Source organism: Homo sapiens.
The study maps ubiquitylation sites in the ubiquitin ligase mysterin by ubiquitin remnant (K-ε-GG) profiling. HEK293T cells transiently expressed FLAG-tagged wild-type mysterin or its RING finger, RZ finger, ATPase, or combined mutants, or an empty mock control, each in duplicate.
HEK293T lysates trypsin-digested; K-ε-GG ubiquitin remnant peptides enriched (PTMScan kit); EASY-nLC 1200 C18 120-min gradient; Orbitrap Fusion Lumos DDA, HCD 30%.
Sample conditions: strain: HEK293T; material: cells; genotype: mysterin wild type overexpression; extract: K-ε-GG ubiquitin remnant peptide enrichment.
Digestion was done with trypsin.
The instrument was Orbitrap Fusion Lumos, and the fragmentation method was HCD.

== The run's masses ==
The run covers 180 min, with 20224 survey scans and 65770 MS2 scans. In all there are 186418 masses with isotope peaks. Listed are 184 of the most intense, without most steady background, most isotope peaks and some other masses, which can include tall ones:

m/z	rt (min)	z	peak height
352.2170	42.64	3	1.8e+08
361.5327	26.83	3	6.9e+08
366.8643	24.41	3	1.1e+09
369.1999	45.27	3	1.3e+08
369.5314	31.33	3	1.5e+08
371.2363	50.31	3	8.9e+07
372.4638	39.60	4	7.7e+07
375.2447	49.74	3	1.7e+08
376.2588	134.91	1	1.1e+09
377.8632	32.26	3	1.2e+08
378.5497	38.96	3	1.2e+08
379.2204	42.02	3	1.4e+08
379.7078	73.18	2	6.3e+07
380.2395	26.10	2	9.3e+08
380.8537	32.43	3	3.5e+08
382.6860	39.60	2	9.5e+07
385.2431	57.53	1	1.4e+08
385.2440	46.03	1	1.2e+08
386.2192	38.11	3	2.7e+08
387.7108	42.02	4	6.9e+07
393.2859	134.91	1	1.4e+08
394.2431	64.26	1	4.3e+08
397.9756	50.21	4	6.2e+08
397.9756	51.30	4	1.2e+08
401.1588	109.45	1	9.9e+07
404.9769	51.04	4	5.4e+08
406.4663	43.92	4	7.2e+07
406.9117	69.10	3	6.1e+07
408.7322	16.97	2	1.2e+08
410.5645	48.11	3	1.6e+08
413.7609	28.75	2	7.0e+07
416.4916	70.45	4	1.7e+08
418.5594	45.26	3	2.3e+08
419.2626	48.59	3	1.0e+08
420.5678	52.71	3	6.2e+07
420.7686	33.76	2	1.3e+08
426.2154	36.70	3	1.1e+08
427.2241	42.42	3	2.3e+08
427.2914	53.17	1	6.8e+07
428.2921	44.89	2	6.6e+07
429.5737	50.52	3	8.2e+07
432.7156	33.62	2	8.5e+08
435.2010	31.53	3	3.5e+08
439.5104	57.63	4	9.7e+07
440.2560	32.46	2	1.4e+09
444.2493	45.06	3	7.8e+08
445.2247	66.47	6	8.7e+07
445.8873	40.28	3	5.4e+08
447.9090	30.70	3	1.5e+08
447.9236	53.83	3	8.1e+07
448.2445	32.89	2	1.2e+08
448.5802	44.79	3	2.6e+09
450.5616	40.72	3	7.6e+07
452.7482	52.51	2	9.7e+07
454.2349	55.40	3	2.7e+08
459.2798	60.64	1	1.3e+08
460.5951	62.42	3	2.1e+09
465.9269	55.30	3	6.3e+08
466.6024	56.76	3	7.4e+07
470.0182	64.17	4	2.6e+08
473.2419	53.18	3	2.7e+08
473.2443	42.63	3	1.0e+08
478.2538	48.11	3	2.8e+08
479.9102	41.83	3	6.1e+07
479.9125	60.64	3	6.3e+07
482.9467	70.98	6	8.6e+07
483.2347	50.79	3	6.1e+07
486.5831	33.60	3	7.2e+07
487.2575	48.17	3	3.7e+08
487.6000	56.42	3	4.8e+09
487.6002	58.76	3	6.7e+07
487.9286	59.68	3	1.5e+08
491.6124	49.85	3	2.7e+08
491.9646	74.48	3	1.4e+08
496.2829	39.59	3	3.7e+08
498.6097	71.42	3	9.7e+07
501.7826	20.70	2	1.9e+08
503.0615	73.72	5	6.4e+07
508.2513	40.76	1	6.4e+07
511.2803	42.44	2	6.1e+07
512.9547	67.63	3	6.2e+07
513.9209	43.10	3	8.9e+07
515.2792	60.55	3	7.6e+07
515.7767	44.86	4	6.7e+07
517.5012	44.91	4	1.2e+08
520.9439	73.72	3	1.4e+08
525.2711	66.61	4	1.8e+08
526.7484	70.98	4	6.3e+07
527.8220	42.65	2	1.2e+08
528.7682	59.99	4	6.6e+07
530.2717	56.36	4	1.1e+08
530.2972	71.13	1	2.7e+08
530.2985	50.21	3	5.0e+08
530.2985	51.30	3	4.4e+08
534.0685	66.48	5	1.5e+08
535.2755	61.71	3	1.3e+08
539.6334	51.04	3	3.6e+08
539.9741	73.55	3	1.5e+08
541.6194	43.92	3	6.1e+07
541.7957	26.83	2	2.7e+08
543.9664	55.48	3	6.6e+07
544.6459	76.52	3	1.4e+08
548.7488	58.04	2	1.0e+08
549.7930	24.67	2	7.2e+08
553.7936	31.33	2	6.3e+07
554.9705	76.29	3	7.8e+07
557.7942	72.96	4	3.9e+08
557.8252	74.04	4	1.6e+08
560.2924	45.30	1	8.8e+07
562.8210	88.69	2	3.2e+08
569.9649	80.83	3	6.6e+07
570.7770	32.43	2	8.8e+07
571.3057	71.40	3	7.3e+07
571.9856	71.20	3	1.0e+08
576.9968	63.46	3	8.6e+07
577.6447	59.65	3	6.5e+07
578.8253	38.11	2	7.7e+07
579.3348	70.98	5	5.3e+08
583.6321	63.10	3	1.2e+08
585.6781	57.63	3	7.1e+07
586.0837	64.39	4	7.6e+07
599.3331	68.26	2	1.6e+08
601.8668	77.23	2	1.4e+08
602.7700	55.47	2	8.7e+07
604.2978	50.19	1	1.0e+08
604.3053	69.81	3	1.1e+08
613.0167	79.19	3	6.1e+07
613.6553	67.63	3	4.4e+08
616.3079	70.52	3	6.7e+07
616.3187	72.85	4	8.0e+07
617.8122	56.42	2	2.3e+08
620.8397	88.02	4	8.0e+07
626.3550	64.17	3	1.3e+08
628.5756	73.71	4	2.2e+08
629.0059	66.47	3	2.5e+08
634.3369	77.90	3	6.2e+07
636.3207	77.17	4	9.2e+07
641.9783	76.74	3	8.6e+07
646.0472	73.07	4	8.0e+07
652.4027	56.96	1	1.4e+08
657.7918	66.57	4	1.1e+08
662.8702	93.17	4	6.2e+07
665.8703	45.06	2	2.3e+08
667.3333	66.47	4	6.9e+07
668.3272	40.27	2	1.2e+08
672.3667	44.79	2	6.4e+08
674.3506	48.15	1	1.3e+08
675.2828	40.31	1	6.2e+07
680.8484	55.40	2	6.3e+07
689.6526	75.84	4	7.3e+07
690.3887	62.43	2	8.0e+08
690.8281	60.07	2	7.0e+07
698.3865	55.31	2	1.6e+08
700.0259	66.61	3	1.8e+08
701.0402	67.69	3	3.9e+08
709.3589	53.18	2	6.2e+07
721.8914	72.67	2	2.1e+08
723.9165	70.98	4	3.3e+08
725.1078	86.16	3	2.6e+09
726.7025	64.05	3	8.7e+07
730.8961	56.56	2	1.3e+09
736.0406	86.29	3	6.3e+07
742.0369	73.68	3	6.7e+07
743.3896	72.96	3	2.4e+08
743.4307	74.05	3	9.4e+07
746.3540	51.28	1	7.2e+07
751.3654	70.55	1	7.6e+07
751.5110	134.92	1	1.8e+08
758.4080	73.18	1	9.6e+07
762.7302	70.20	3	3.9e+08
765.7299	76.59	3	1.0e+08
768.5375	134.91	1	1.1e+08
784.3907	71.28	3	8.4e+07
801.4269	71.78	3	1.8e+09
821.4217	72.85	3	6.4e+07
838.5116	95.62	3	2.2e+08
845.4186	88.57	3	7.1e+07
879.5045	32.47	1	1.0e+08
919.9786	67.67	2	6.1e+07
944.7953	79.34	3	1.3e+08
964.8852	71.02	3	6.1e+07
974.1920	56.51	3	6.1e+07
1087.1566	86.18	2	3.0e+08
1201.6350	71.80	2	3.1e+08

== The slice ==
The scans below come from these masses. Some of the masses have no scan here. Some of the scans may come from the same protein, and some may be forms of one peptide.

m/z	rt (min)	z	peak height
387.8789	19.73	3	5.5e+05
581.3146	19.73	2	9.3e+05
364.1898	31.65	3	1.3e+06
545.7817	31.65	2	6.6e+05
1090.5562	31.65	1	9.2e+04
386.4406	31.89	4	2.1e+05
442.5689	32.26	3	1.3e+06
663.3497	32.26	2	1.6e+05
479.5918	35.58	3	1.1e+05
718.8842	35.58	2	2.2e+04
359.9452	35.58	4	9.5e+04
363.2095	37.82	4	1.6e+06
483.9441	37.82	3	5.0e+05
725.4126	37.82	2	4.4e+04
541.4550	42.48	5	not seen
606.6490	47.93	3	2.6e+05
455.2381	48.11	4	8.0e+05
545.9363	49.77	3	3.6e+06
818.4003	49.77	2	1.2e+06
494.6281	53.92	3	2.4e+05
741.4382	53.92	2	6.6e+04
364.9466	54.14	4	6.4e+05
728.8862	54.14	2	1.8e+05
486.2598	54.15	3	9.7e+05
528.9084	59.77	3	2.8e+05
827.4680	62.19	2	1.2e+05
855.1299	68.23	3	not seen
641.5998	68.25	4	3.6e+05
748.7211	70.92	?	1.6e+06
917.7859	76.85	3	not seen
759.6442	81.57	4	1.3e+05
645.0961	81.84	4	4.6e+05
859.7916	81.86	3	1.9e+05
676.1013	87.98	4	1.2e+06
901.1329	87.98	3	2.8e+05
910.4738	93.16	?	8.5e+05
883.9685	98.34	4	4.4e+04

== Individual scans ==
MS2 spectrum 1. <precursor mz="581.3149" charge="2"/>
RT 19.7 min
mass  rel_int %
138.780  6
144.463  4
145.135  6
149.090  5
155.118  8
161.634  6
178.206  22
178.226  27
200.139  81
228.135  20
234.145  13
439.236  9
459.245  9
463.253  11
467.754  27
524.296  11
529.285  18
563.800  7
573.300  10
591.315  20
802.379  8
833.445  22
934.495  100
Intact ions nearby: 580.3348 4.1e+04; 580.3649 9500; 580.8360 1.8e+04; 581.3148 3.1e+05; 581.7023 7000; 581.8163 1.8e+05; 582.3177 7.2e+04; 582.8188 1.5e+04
Sequence: NITK[GG]QTQSK
Estimated confidence: confident, 99%
Fragment ions:
m/z 200.139: a2
m/z 228.135: b2
m/z 234.145: y2
m/z 459.245: y7-NH3++
m/z 463.253: y4
m/z 467.754: y7++
m/z 524.296: y8++
m/z 573.300: y5-H2O
m/z 591.315: y5
m/z 833.445: y6
m/z 934.495: y7

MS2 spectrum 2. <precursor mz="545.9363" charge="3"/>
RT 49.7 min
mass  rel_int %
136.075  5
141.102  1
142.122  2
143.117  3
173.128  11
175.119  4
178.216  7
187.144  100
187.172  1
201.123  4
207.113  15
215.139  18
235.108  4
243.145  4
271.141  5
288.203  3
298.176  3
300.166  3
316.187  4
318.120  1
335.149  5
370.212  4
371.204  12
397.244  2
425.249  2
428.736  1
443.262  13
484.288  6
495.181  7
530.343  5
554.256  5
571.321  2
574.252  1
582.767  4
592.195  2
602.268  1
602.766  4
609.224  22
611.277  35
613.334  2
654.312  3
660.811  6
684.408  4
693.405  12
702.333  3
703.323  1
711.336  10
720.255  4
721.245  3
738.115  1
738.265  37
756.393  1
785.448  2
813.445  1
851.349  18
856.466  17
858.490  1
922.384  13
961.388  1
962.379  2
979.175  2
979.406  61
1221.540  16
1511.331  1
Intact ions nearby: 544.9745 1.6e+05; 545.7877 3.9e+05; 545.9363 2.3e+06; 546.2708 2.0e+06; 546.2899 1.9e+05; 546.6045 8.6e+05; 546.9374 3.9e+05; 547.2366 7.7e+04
Sequence: TITVK[GG]GAIENC[Carbamidomethyl]C[Carbamidomethyl]R
Estimated confidence: confident, 99%
Fragment ions:
m/z 173.128: internal-TV-CO
m/z 175.119: y1
m/z 187.144: a2
m/z 201.123: internal-TV
m/z 215.139: b2
m/z 298.176: b3-H2O
m/z 300.166: internal-K[GG]G
m/z 316.187: b3
m/z 318.120: y2-NH3
m/z 335.149: y2
m/z 371.204: internal-K[GG]GA
m/z 397.244: b4-H2O
m/z 425.249: internal-TVK[GG]-H2O
m/z 443.262: internal-TVK[GG]
m/z 484.288: internal-K[GG]GAI
m/z 495.181: y3
m/z 592.195: y4-NH3
m/z 602.268: y9-H2O++
m/z 602.766: y9-NH3++
m/z 609.224: y4
m/z 611.277: y9++
m/z 660.811: y10++
m/z 702.333: y11-H2O++
m/z 711.336: y11++
m/z 720.255: y5-H2O
m/z 721.245: y5-NH3
m/z 738.265: y5
m/z 785.448: b7
m/z 851.349: y6
m/z 922.384: y7
m/z 961.388: y8-H2O
m/z 962.379: y8-NH3
m/z 979.406: y8
m/z 1221.540: y9

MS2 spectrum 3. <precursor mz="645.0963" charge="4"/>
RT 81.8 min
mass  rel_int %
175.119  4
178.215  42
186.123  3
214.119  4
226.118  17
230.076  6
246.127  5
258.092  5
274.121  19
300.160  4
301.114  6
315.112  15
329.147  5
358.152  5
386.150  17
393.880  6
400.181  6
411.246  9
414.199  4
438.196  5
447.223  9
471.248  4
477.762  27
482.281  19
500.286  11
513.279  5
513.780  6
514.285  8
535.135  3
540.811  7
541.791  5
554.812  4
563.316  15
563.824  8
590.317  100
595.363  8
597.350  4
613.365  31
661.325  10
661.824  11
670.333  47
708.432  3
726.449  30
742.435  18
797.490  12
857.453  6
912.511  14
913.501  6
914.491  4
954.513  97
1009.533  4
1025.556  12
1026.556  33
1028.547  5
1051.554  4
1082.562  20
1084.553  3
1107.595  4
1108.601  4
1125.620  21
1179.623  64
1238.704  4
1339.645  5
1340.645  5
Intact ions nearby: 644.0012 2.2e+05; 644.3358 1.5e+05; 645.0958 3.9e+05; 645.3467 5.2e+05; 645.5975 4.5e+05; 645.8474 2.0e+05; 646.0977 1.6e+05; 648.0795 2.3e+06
Sequence: K[GG]GTVLLADNVIC[Carbamidomethyl]PGAPDFLAHVR
Estimated confidence: confident, 99%
Fragment ions:
m/z 175.119: y1
m/z 186.123: internal-NV-CO
m/z 214.119: internal-NV
m/z 226.118: internal-PGA
m/z 230.076: internal-DN
m/z 246.127: internal-IC[Carbamidomethyl]-CO
m/z 258.092: internal-C[Carbamidomethyl]P
m/z 274.121: internal-IC[Carbamidomethyl]
m/z 301.114: internal-ADN
m/z 315.112: internal-C[Carbamidomethyl]PG
m/z 329.147: internal-DNV
m/z 386.150: internal-C[Carbamidomethyl]PGA
m/z 393.880: y11+++
m/z 400.181: internal-ADNV
m/z 411.246: y3
m/z 414.199: internal-LADN
m/z 438.196: internal-PGAPD
m/z 447.223: y12+++
m/z 477.762: y8++
m/z 482.281: y4
m/z 500.286: b4
m/z 513.279: y9++
m/z 513.780: b9++
m/z 514.285: b9++ iso1
m/z 541.791: y10++
m/z 563.316: b10++
m/z 590.317: y11++
m/z 595.363: y5
m/z 613.365: b5
m/z 661.325: y12-H2O++
m/z 661.824: y12-NH3++
m/z 670.333: y12++
m/z 708.432: b6-H2O
m/z 726.449: b6
m/z 742.435: y6
m/z 797.490: b7
m/z 857.453: y7
m/z 912.511: b8
m/z 954.513: y8
m/z 1009.533: b9-NH3
m/z 1025.556: y9
m/z 1026.556: b9
m/z 1082.562: y10
m/z 1108.601: b10-NH3
m/z 1125.620: b10
m/z 1179.623: y11
m/z 1238.704: b11
m/z 1339.645: y12
m/z 1340.645: y12 iso1

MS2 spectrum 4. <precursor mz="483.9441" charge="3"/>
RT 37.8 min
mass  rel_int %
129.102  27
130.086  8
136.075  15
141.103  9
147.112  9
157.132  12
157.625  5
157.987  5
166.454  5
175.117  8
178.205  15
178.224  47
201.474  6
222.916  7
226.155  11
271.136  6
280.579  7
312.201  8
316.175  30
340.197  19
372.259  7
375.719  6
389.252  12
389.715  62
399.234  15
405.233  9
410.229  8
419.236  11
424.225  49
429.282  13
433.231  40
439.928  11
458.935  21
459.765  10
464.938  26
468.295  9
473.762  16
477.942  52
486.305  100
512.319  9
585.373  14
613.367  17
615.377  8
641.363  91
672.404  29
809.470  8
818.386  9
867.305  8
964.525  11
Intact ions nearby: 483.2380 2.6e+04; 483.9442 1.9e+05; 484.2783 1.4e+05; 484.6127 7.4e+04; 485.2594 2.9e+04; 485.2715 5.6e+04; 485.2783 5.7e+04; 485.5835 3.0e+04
Sequence: RLEIEHSVPK[GG]K
Estimated confidence: confident, 99%
Fragment ions:
m/z 129.102: y1-H2O
m/z 130.086: y1-NH3
m/z 147.112: y1
m/z 312.201: internal-PK[GG]-CO
m/z 340.197: internal-PK[GG]
m/z 389.252: y2
m/z 389.715: b6++
m/z 399.234: b3
m/z 405.233: y6++
m/z 424.225: b7-H2O++
m/z 433.231: b7++
m/z 468.295: y3-H2O
m/z 473.762: b8-H2O++
m/z 477.942: parent-H2O+++
m/z 486.305: y3
m/z 512.319: b4
m/z 585.373: y4
m/z 613.367: a5
m/z 641.363: b5
m/z 672.404: y5
m/z 809.470: y6
m/z 964.525: b8

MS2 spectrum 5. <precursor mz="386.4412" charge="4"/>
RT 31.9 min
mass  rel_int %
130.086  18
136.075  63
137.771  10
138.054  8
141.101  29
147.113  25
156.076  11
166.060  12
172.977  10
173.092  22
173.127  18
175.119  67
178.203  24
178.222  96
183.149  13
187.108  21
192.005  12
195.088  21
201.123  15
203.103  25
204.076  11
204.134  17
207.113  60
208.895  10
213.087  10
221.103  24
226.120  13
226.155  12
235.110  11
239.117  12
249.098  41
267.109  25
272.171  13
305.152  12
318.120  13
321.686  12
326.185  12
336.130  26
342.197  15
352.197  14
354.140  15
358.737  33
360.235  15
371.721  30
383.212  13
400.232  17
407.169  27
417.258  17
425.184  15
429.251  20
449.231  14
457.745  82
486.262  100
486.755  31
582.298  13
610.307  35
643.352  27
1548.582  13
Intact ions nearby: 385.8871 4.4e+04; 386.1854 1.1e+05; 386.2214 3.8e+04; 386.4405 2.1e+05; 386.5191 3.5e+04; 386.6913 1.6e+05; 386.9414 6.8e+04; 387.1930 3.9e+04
Sequence: EHSAFGDRPEK[GG]R
Estimated confidence: confident, 99%
Fragment ions:
m/z 175.119: y1
m/z 239.117: a2
m/z 249.098: b2-H2O
m/z 267.109: b2
m/z 336.130: b3-H2O
m/z 354.140: b3
m/z 400.232: y5++
m/z 407.169: b4-H2O
m/z 417.258: y2
m/z 425.184: b4
m/z 449.231: y6-NH3++
m/z 457.745: y6++
m/z 486.262: y7++
m/z 643.352: y4

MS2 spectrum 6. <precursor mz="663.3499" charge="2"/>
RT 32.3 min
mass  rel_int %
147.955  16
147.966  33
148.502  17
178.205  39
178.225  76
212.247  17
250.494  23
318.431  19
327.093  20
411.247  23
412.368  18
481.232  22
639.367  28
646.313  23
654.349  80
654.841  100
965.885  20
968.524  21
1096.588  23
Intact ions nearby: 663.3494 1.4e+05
Sequence: QTQSK[GG]IDVHR
Estimated confidence: probable, 90%
Fragment ions:
m/z 411.247: y3
m/z 639.367: y5
m/z 654.349: parent-H2O++
m/z 654.841: parent-NH3++
m/z 968.524: y7
m/z 1096.588: y8

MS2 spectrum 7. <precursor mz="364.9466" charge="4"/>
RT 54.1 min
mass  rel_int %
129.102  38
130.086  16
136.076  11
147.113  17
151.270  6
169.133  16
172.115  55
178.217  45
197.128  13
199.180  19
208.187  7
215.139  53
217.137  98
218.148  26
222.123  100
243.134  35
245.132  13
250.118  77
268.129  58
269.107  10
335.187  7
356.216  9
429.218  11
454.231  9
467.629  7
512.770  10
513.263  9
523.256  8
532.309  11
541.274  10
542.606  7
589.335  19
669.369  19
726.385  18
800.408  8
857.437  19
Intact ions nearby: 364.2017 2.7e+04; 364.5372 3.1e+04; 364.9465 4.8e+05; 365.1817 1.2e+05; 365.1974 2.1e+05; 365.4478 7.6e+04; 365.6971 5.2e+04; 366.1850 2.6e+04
Sequence: MILEIMHK[GG]EAK
Estimated confidence: confident, 99%
Fragment ions:
m/z 129.102: y1-H2O
m/z 130.086: y1-NH3
m/z 147.113: y1
m/z 217.137: a2
m/z 218.148: y2
m/z 245.132: b2
m/z 356.216: internal-ILE
m/z 429.218: y6++
m/z 541.274: y8-H2O++
m/z 589.335: y4
m/z 726.385: y5
m/z 857.437: y6

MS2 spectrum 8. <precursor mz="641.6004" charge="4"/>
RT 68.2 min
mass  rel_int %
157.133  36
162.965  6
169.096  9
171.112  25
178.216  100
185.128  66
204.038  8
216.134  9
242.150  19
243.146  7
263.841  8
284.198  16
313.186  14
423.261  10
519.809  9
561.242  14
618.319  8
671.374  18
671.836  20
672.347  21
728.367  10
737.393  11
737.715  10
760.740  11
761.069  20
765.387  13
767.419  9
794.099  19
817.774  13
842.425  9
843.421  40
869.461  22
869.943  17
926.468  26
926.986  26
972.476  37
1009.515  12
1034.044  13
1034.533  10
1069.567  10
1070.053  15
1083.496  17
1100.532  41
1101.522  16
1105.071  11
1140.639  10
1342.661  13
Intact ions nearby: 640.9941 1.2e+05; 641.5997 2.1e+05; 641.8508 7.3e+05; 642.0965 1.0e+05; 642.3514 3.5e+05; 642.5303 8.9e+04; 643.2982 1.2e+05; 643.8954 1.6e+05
Sequence: IAVAAASKPAVEIK[GG]QEGDTFYIK
Estimated confidence: confident, 98%
Fragment ions:
m/z 157.133: a2
m/z 169.096: internal-PA
m/z 171.112: internal-AV
m/z 185.128: b2
m/z 216.134: internal-SK
m/z 242.150: internal-AVA
m/z 284.198: b3
m/z 313.186: internal-SKP
m/z 423.261: y3
m/z 671.374: y5
m/z 671.836: y10++
m/z 728.367: y11++
m/z 760.740: y20+++
m/z 761.069: y20+++ iso1
m/z 842.425: y13++
m/z 843.421: y7
m/z 926.468: y15++
m/z 972.476: y8
m/z 1034.044: y17++
m/z 1069.567: y18++
m/z 1083.496: y9-NH3
m/z 1100.532: y9
m/z 1105.071: y19++
m/z 1342.661: y10

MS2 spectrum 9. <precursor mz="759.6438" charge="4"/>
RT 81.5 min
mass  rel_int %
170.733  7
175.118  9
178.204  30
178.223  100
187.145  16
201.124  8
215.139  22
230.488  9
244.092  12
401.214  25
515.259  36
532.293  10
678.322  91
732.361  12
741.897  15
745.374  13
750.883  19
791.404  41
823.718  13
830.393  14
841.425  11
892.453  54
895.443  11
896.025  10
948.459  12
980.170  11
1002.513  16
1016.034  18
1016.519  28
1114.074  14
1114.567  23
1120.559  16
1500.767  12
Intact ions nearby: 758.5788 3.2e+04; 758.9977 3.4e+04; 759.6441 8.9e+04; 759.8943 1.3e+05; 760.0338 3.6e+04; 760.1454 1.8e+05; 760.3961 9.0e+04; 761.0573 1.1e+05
Sequence: KVEQDTETK[GG]ITISSLQDLTLYNPER
Estimated confidence: likely, 70%
Lower-ranked matches: K[GG]VEQDTETKITISSLQDLTLYNPER [unlikely, 15%]
These differ only in where the modification sits.
Fragment ions, taking the likeliest candidate:
m/z 175.118: y1
m/z 187.145: internal-IT-CO
m/z 201.124: internal-IS
m/z 215.139: internal-IT
m/z 244.092: internal-QD
m/z 401.214: y3
m/z 515.259: y4
m/z 678.322: y5
m/z 741.897: b12-H2O++
m/z 791.404: y6
m/z 830.393: b7
m/z 892.453: y7
m/z 1016.034: b17++
m/z 1114.074: b19-H2O++
m/z 1114.567: b19-NH3++
m/z 1120.559: y9
m/z 1500.767: b12

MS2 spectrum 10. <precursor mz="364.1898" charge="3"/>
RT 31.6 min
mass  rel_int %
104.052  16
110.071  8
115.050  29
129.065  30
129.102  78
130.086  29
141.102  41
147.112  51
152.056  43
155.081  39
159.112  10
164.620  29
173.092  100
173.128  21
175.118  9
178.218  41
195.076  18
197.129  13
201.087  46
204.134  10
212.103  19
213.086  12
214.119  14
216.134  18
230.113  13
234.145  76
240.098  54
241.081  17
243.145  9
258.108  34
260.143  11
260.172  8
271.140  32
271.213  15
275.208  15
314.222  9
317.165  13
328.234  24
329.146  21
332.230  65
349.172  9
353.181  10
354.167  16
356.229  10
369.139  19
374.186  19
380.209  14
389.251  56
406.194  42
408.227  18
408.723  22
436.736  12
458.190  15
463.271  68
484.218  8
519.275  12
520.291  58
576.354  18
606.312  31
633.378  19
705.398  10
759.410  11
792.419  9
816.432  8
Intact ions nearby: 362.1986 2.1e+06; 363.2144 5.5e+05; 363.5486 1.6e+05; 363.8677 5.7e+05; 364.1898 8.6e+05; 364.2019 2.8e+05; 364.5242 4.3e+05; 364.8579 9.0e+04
Sequence: AEQEIMK[GG]K
Estimated confidence: confident, 99%
Fragment ions:
m/z 104.052: imm(M)
m/z 129.102: y1-H2O
m/z 130.086: y1-NH3
m/z 147.112: y1
m/z 173.092: a2
m/z 201.087: b2
m/z 329.146: b3
m/z 389.251: y2
m/z 436.736: y6-H2O++
m/z 458.190: b4
m/z 520.291: y3
m/z 633.378: y4

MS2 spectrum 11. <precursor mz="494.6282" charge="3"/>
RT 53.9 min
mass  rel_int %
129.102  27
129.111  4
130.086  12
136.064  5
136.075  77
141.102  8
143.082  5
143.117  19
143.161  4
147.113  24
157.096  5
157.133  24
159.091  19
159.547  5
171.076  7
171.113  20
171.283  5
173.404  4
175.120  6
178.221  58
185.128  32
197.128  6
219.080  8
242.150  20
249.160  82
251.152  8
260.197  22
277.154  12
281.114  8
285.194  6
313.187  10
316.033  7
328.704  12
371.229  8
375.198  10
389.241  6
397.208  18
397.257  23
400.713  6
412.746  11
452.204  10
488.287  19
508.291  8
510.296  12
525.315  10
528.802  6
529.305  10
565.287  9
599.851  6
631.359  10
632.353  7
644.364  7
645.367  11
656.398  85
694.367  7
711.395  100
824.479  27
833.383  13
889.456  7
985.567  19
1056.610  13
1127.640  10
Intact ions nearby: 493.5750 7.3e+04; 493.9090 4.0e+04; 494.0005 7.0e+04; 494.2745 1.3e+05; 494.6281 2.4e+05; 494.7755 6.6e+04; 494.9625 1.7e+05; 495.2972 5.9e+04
Sequence: IAVAAASK[GG]PAVEIK
Estimated confidence: confident, 99%
Fragment ions:
m/z 129.102: y1-H2O
m/z 130.086: y1-NH3
m/z 147.113: y1
m/z 157.133: a2
m/z 185.128: b2
m/z 242.150: internal-AVA
m/z 260.197: y2
m/z 313.187: internal-AVAA
m/z 328.704: y6++
m/z 371.229: y3-H2O
m/z 389.241: y3
m/z 397.208: internal-PAVE
m/z 510.296: internal-PAVEI
m/z 528.802: y9++
m/z 599.851: y11++
m/z 656.398: y6
m/z 985.567: y8
m/z 1056.610: y9
m/z 1127.640: y10

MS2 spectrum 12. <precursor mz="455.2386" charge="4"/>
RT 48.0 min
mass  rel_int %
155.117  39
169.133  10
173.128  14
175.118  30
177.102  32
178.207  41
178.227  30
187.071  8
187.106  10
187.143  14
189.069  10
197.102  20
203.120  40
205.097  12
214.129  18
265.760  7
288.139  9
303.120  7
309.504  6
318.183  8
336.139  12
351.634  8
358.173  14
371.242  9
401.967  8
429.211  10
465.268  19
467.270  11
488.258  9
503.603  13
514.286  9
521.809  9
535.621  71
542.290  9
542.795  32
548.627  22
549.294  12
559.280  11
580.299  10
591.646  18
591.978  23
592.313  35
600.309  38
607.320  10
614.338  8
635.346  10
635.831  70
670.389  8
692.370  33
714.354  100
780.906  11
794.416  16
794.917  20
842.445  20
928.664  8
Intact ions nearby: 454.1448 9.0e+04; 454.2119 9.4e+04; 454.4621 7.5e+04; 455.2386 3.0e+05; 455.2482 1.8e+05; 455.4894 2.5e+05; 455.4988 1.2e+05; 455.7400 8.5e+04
Sequence: VMGFLADK[GG]KPEQGQR
Estimated confidence: probable, 95%
Lower-ranked matches: VMGFLADKK[GG]PEQGQR [unlikely, 5%]
These differ only in where the modification sits.
Fragment ions, taking the likeliest candidate:
m/z 175.118: y1
m/z 203.120: a2
m/z 288.139: b3
m/z 318.183: internal-GFL
m/z 336.139: internal-MGF
m/z 429.211: internal-ADK[GG]
m/z 488.258: y4
m/z 542.290: internal-LADK[GG]
m/z 542.795: y8++
m/z 592.313: b10-H2O++
m/z 600.309: y9++
m/z 635.831: y10++
m/z 692.370: y11++
m/z 714.354: y6
m/z 794.416: y13++
m/z 794.917: y13++ iso1
m/z 842.445: y7

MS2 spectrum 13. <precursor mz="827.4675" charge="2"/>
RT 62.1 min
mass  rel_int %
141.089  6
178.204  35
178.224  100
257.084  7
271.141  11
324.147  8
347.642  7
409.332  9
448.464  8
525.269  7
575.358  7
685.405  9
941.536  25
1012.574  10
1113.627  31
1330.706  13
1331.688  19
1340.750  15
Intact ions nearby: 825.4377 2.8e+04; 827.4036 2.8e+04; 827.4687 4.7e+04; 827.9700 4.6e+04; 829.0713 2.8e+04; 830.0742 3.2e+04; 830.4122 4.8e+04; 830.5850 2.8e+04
Sequence: AK[GG]QVTAPELNSIIR
Estimated confidence: probable, 90%
Fragment ions:
m/z 941.536: y8
m/z 1012.574: y9
m/z 1113.627: y10
m/z 1340.750: y12

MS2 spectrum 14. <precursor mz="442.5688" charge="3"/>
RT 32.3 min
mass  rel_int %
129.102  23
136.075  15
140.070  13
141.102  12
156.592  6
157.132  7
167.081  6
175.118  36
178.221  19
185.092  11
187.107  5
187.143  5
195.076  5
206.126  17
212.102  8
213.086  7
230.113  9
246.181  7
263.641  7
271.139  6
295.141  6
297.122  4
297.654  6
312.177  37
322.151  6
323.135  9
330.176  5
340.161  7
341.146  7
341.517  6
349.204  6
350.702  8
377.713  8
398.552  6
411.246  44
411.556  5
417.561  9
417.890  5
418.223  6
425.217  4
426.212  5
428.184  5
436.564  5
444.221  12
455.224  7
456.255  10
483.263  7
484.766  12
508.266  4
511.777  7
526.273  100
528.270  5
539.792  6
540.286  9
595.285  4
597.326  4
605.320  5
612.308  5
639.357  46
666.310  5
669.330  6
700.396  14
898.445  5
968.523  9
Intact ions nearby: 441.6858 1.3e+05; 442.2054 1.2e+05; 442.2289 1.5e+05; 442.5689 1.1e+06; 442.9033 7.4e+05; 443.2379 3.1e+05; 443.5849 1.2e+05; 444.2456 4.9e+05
Same neutral mass as scan 6, in a different charge state and at about the same time. Recurring here: that scan's y3, y5 and y7.
Sequence: QTQSK[GG]IDVHR
Estimated confidence: confident, 99%
Fragment ions:
m/z 156.592: y2++
m/z 175.118: y1
m/z 206.126: y3++
m/z 212.102: b2-H2O
m/z 213.086: b2-NH3
m/z 230.113: b2
m/z 263.641: y4++
m/z 312.177: y2
m/z 330.176: a3
m/z 340.161: b3-H2O
m/z 341.146: b3-NH3
m/z 411.246: y3
m/z 436.564: parent-H2O+++
m/z 484.766: y7++
m/z 508.266: y4-H2O
m/z 526.273: y4
m/z 539.792: y8-H2O++
m/z 540.286: y8-NH3++
m/z 639.357: y5
m/z 669.330: b5-H2O
m/z 968.523: y7

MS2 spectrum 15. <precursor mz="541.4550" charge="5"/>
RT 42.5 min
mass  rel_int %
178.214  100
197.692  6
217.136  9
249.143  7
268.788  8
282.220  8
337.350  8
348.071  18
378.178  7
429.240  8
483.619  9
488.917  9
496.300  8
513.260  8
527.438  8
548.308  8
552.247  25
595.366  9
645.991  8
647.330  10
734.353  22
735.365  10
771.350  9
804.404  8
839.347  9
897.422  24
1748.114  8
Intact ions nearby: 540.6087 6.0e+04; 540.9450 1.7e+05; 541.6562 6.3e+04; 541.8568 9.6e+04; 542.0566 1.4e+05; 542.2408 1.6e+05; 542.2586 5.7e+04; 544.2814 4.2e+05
Sequence: KENAGAAEK[GG]AISVHSTPEGC[Carbamidomethyl]SSAC[Carbamidomethyl]K
Estimated confidence: unlikely, 30%
Lower-ranked matches: K[GG]ENAGAAEKAISVHSTPEGC[Carbamidomethyl]SSAC[Carbamidomethyl]K [unlikely, 25%]
These differ only in where the modification sits.
Fragment ions, taking the likeliest candidate:
m/z 378.178: y3
m/z 552.247: y5
m/z 771.350: b8
m/z 804.404: b15++

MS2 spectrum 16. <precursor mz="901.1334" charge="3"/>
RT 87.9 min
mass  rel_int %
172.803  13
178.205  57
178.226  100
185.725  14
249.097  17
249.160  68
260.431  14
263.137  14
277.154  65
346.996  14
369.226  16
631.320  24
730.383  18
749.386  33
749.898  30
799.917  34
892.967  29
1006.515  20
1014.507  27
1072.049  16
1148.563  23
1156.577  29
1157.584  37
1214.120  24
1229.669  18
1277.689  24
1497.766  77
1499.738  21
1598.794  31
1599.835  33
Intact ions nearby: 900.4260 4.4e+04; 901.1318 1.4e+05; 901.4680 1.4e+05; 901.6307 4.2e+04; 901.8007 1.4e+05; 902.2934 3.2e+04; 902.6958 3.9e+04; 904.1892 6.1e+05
Sequence: LYIGNLNESVTPADLEK[GG]VFAEHK
Estimated confidence: probable, 90%
Fragment ions:
m/z 249.160: a2
m/z 277.154: b2
m/z 631.320: y5
m/z 730.383: y6
m/z 749.386: y12++
m/z 799.917: y13++
m/z 892.967: y15++
m/z 1014.507: y17++
m/z 1156.577: y20++
m/z 1497.766: y12
m/z 1598.794: y13

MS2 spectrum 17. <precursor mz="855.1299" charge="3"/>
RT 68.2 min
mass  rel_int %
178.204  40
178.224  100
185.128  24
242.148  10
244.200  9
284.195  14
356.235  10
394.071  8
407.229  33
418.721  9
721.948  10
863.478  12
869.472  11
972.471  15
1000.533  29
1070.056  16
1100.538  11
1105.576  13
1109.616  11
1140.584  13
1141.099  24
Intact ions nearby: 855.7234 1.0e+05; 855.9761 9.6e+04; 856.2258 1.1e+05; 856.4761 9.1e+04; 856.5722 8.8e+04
Sequence: IAVAAASK[GG]PAVEIKQEGDTFYIK
Estimated confidence: unlikely, 35%
Lower-ranked matches: IAVAAASKPAVEIK[GG]QEGDTFYIK [unlikely, 20%]
These differ only in where the modification sits.
Fragment ions, taking the likeliest candidate:
m/z 185.128: b2
m/z 284.195: b3
m/z 869.472: y15++
m/z 972.471: y8
m/z 1100.538: y9
m/z 1140.584: y20++

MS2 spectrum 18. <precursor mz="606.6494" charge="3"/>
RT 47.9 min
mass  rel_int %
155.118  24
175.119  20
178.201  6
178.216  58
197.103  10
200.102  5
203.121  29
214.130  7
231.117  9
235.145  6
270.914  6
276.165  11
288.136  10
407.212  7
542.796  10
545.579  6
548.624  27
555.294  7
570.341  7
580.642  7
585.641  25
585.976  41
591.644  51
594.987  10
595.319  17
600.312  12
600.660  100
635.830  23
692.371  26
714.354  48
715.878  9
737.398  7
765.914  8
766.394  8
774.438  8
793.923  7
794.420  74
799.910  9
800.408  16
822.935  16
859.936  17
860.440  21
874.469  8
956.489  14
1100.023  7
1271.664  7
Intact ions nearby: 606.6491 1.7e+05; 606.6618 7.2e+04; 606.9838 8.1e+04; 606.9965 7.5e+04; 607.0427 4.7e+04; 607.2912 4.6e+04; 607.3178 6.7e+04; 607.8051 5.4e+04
Same neutral mass as scan 12, at another charge and at about the same time. A modification may sit on another residue here, which would move the fragments between the two sites. Shared peaks include scan 12's b3, y1, y6, y8++, y9++, y10++, y11++ and y13++.
Sequence: VMGFLADKK[GG]PEQGQR
Estimated confidence: probable, 95%
Fragment ions:
m/z 175.119: y1
m/z 203.121: a2
m/z 231.117: b2
m/z 288.136: b3
m/z 542.796: y8++
m/z 600.312: y9++
m/z 635.830: y10++
m/z 692.371: y11++
m/z 714.354: y6
m/z 765.914: y12++
m/z 794.420: y13++
m/z 859.936: y14++
m/z 860.440: y14++ iso1
m/z 956.489: y7

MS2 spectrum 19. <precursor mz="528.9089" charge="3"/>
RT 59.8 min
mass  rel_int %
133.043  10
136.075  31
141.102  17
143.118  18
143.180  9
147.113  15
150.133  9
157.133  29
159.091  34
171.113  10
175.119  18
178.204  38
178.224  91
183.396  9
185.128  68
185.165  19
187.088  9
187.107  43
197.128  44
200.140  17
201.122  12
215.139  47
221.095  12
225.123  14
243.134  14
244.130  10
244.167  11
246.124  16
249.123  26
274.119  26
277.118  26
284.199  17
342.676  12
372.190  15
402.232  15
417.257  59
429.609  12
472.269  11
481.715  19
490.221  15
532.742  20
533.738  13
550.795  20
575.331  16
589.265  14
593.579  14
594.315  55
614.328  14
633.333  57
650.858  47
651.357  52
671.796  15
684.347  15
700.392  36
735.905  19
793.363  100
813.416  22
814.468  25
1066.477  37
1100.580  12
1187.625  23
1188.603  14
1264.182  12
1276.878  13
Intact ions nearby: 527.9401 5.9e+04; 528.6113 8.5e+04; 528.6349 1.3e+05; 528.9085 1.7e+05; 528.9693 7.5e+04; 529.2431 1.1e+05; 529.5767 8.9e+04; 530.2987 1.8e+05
Sequence: ELFESWC[Carbamidomethyl]TDK[GG]R
Estimated confidence: confident, 99%
Fragment ions:
m/z 133.043: imm(C(cam))
m/z 159.091: imm(W)
m/z 175.119: y1
m/z 215.139: a2
m/z 225.123: b2-H2O
m/z 243.134: b2
m/z 372.190: b3-H2O
m/z 417.257: y2
m/z 481.715: y6-NH3++
m/z 490.221: y6++
m/z 533.738: y7++
m/z 589.265: y8-H2O++
m/z 633.333: y4
m/z 671.796: y9++
m/z 793.363: y5
m/z 1066.477: y7

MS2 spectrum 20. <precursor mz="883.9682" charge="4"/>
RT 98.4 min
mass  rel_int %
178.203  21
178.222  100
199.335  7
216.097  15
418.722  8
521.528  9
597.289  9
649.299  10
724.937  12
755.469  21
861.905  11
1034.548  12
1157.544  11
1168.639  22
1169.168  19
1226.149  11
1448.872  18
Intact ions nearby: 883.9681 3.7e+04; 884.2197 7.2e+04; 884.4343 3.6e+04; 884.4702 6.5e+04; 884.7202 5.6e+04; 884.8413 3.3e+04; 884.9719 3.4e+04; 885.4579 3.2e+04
Sequence: NTPSPDVTLGTNPGTEDIQFPIQK[GG]IPLGLDLK
Estimated confidence: possible, 60%
Fragment ions:
m/z 216.097: b2
m/z 724.937: y12++
m/z 755.469: y7
m/z 1168.639: y20++
m/z 1448.872: y12

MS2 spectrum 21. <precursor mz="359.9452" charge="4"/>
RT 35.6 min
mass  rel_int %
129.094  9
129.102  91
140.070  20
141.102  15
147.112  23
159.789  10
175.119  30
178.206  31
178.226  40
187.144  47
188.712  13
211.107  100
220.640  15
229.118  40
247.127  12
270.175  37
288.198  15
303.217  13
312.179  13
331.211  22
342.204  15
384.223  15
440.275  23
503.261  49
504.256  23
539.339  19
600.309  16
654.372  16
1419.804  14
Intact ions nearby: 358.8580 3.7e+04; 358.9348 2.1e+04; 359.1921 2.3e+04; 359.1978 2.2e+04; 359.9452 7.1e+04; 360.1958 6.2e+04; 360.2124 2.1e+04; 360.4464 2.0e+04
Sequence: [Gln->pyro-Glu]-QTQSK[GG]IDVHRK
Estimated confidence: confident, 99%
Fragment ions:
m/z 129.102: y1-H2O
m/z 147.112: y1
m/z 220.640: y3++
m/z 270.175: y4++
m/z 303.217: y2
m/z 384.223: y6++
m/z 440.275: y3
m/z 539.339: y4
m/z 654.372: y5

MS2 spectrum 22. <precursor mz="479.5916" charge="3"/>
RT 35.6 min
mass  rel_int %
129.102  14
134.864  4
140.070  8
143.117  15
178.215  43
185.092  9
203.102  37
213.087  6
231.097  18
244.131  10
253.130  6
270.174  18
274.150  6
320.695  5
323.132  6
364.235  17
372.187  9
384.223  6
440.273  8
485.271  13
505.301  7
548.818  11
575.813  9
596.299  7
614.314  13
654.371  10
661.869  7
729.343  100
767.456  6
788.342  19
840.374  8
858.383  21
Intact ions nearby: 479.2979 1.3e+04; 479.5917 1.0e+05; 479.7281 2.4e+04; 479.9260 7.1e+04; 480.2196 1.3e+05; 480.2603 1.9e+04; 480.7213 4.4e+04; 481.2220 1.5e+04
Same neutral mass as scan 21, in a different charge state and at about the same time. The peaks in common include that scan's y3, y4++ and y5.
Sequence: [Gln->pyro-Glu]-QTQSK[GG]IDVHRK
Estimated confidence: confident, 99%
Fragment ions:
m/z 129.102: y1-H2O
m/z 185.092: a2
m/z 213.087: b2
m/z 270.174: y4++
m/z 323.132: b3-H2O
m/z 440.273: y3
m/z 505.301: y7++
m/z 548.818: y8++
m/z 654.371: y5
m/z 767.456: y6

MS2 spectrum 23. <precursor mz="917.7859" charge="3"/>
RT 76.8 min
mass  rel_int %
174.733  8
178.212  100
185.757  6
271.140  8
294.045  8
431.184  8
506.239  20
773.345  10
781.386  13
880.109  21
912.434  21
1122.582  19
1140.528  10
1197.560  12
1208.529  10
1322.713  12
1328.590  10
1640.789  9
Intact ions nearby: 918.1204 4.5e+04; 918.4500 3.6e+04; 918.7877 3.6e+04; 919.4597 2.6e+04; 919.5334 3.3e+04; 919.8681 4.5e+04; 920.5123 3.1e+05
Sequence: [Acetyl]-SYGRPPPDVEGMTSLK[GG]VDNLTYR
Estimated confidence: probable, 90%
Fragment ions:
m/z 506.239: b4
m/z 781.386: y6
m/z 912.434: b8
m/z 1122.582: y8
m/z 1140.528: b10
m/z 1197.560: b11
m/z 1322.713: y10
m/z 1328.590: b12

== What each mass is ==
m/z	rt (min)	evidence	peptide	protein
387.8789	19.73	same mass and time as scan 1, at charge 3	NITK[GG]QTQSK	IGF2BP1 (or a close relative)
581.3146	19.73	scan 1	NITK[GG]QTQSK	IGF2BP1 (or a close relative)
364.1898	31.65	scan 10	AEQEIMK[GG]K	IGF2BP1
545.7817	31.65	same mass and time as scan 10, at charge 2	AEQEIMK[GG]K	IGF2BP1
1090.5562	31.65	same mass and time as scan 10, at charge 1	AEQEIMK[GG]K	IGF2BP1
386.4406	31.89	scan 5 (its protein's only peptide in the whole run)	EHSAFGDRPEK[GG]R	SEC16A (rests on one peptide)
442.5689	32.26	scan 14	QTQSK[GG]IDVHR	IGF2BP1 (or a close relative)
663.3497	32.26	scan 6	QTQSK[GG]IDVHR	IGF2BP1 (or a close relative)
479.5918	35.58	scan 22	[Gln->pyro-Glu]-QTQSK[GG]IDVHRK	IGF2BP1 (or a close relative)
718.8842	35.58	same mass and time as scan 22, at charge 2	[Gln->pyro-Glu]-QTQSK[GG]IDVHRK	IGF2BP1 (or a close relative)
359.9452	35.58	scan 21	[Gln->pyro-Glu]-QTQSK[GG]IDVHRK	IGF2BP1 (or a close relative)
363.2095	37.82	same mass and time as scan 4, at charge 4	RLEIEHSVPK[GG]K	IGF2BP1
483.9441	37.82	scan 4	RLEIEHSVPK[GG]K	IGF2BP1
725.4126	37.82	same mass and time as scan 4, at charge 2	RLEIEHSVPK[GG]K	IGF2BP1
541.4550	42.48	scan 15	KENAGAAEK[GG]AISVHSTPEGC[Carbamidomethyl]SSAC[Carbamidomethyl]K (only a guess)	IGF2BP1, if the peptide is right
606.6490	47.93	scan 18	VMGFLADKK[GG]PEQGQR	CPSF3
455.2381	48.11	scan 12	VMGFLADK[GG]KPEQGQR (site uncertain)	CPSF3
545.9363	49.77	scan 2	TITVK[GG]GAIENC[Carbamidomethyl]C[Carbamidomethyl]R	IGF2BP1
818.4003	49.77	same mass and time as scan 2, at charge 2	TITVK[GG]GAIENC[Carbamidomethyl]C[Carbamidomethyl]R	IGF2BP1
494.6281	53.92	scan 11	IAVAAASK[GG]PAVEIK	CRABP2
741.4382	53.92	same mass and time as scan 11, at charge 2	IAVAAASK[GG]PAVEIK	CRABP2
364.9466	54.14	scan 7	MILEIMHK[GG]EAK	IGF2BP1
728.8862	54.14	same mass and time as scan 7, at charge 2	MILEIMHK[GG]EAK	IGF2BP1
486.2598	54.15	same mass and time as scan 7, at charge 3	MILEIMHK[GG]EAK	IGF2BP1
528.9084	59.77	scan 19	ELFESWC[Carbamidomethyl]TDK[GG]R	CPSF3
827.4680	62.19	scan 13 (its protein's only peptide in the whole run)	AK[GG]QVTAPELNSIIR	TLE5 (rests on one peptide)
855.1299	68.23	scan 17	IAVAAASK[GG]PAVEIKQEGDTFYIK (only a guess)	CRABP2, if the peptide is right
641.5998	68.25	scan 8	IAVAAASKPAVEIK[GG]QEGDTFYIK	CRABP2
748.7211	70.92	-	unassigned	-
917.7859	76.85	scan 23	[Acetyl]-SYGRPPPDVEGMTSLK[GG]VDNLTYR	SRSF2
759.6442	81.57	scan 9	KVEQDTETK[GG]ITISSLQDLTLYNPER (site uncertain)	IGF2BP1
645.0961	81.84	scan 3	K[GG]GTVLLADNVIC[Carbamidomethyl]PGAPDFLAHVR	COMT
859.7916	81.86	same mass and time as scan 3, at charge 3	K[GG]GTVLLADNVIC[Carbamidomethyl]PGAPDFLAHVR	COMT
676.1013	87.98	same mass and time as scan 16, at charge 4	LYIGNLNESVTPADLEK[GG]VFAEHK	IGF2BP1
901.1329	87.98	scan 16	LYIGNLNESVTPADLEK[GG]VFAEHK	IGF2BP1
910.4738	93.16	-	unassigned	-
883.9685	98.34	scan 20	NTPSPDVTLGTNPGTEDIQFPIQK[GG]IPLGLDLK (uncertain)	SUGP2, if the peptide is right

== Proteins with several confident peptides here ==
- Scans 1, 2, 4, 6, 7, 9, 10, 14, 16, 21 and 22: 9 peptides of Insulin-like growth factor 2 mRNA-binding protein 1 (IGF2BP1, Q9NZI8). These scans cover residues 4-26, 67-77, 220-234, 259-269 and 301-346 of its 577 residues. 3 of the peptides could also come from a close relative. Scan 15 may belong here too.
- Scans 8 and 11: 2 peptides of Cellular retinoic acid-binding protein 2 (CRABP2, P29373). These scans cover residues 32-54 of its 138 residues. Scan 17 may belong here too.
- Scans 12, 18 and 19: 2 peptides of Cleavage and polyadenylation specificity factor subunit 3 (CPSF3, Q9UKF6). These scans cover residues 339-349 and 466-480 of its 684 residues.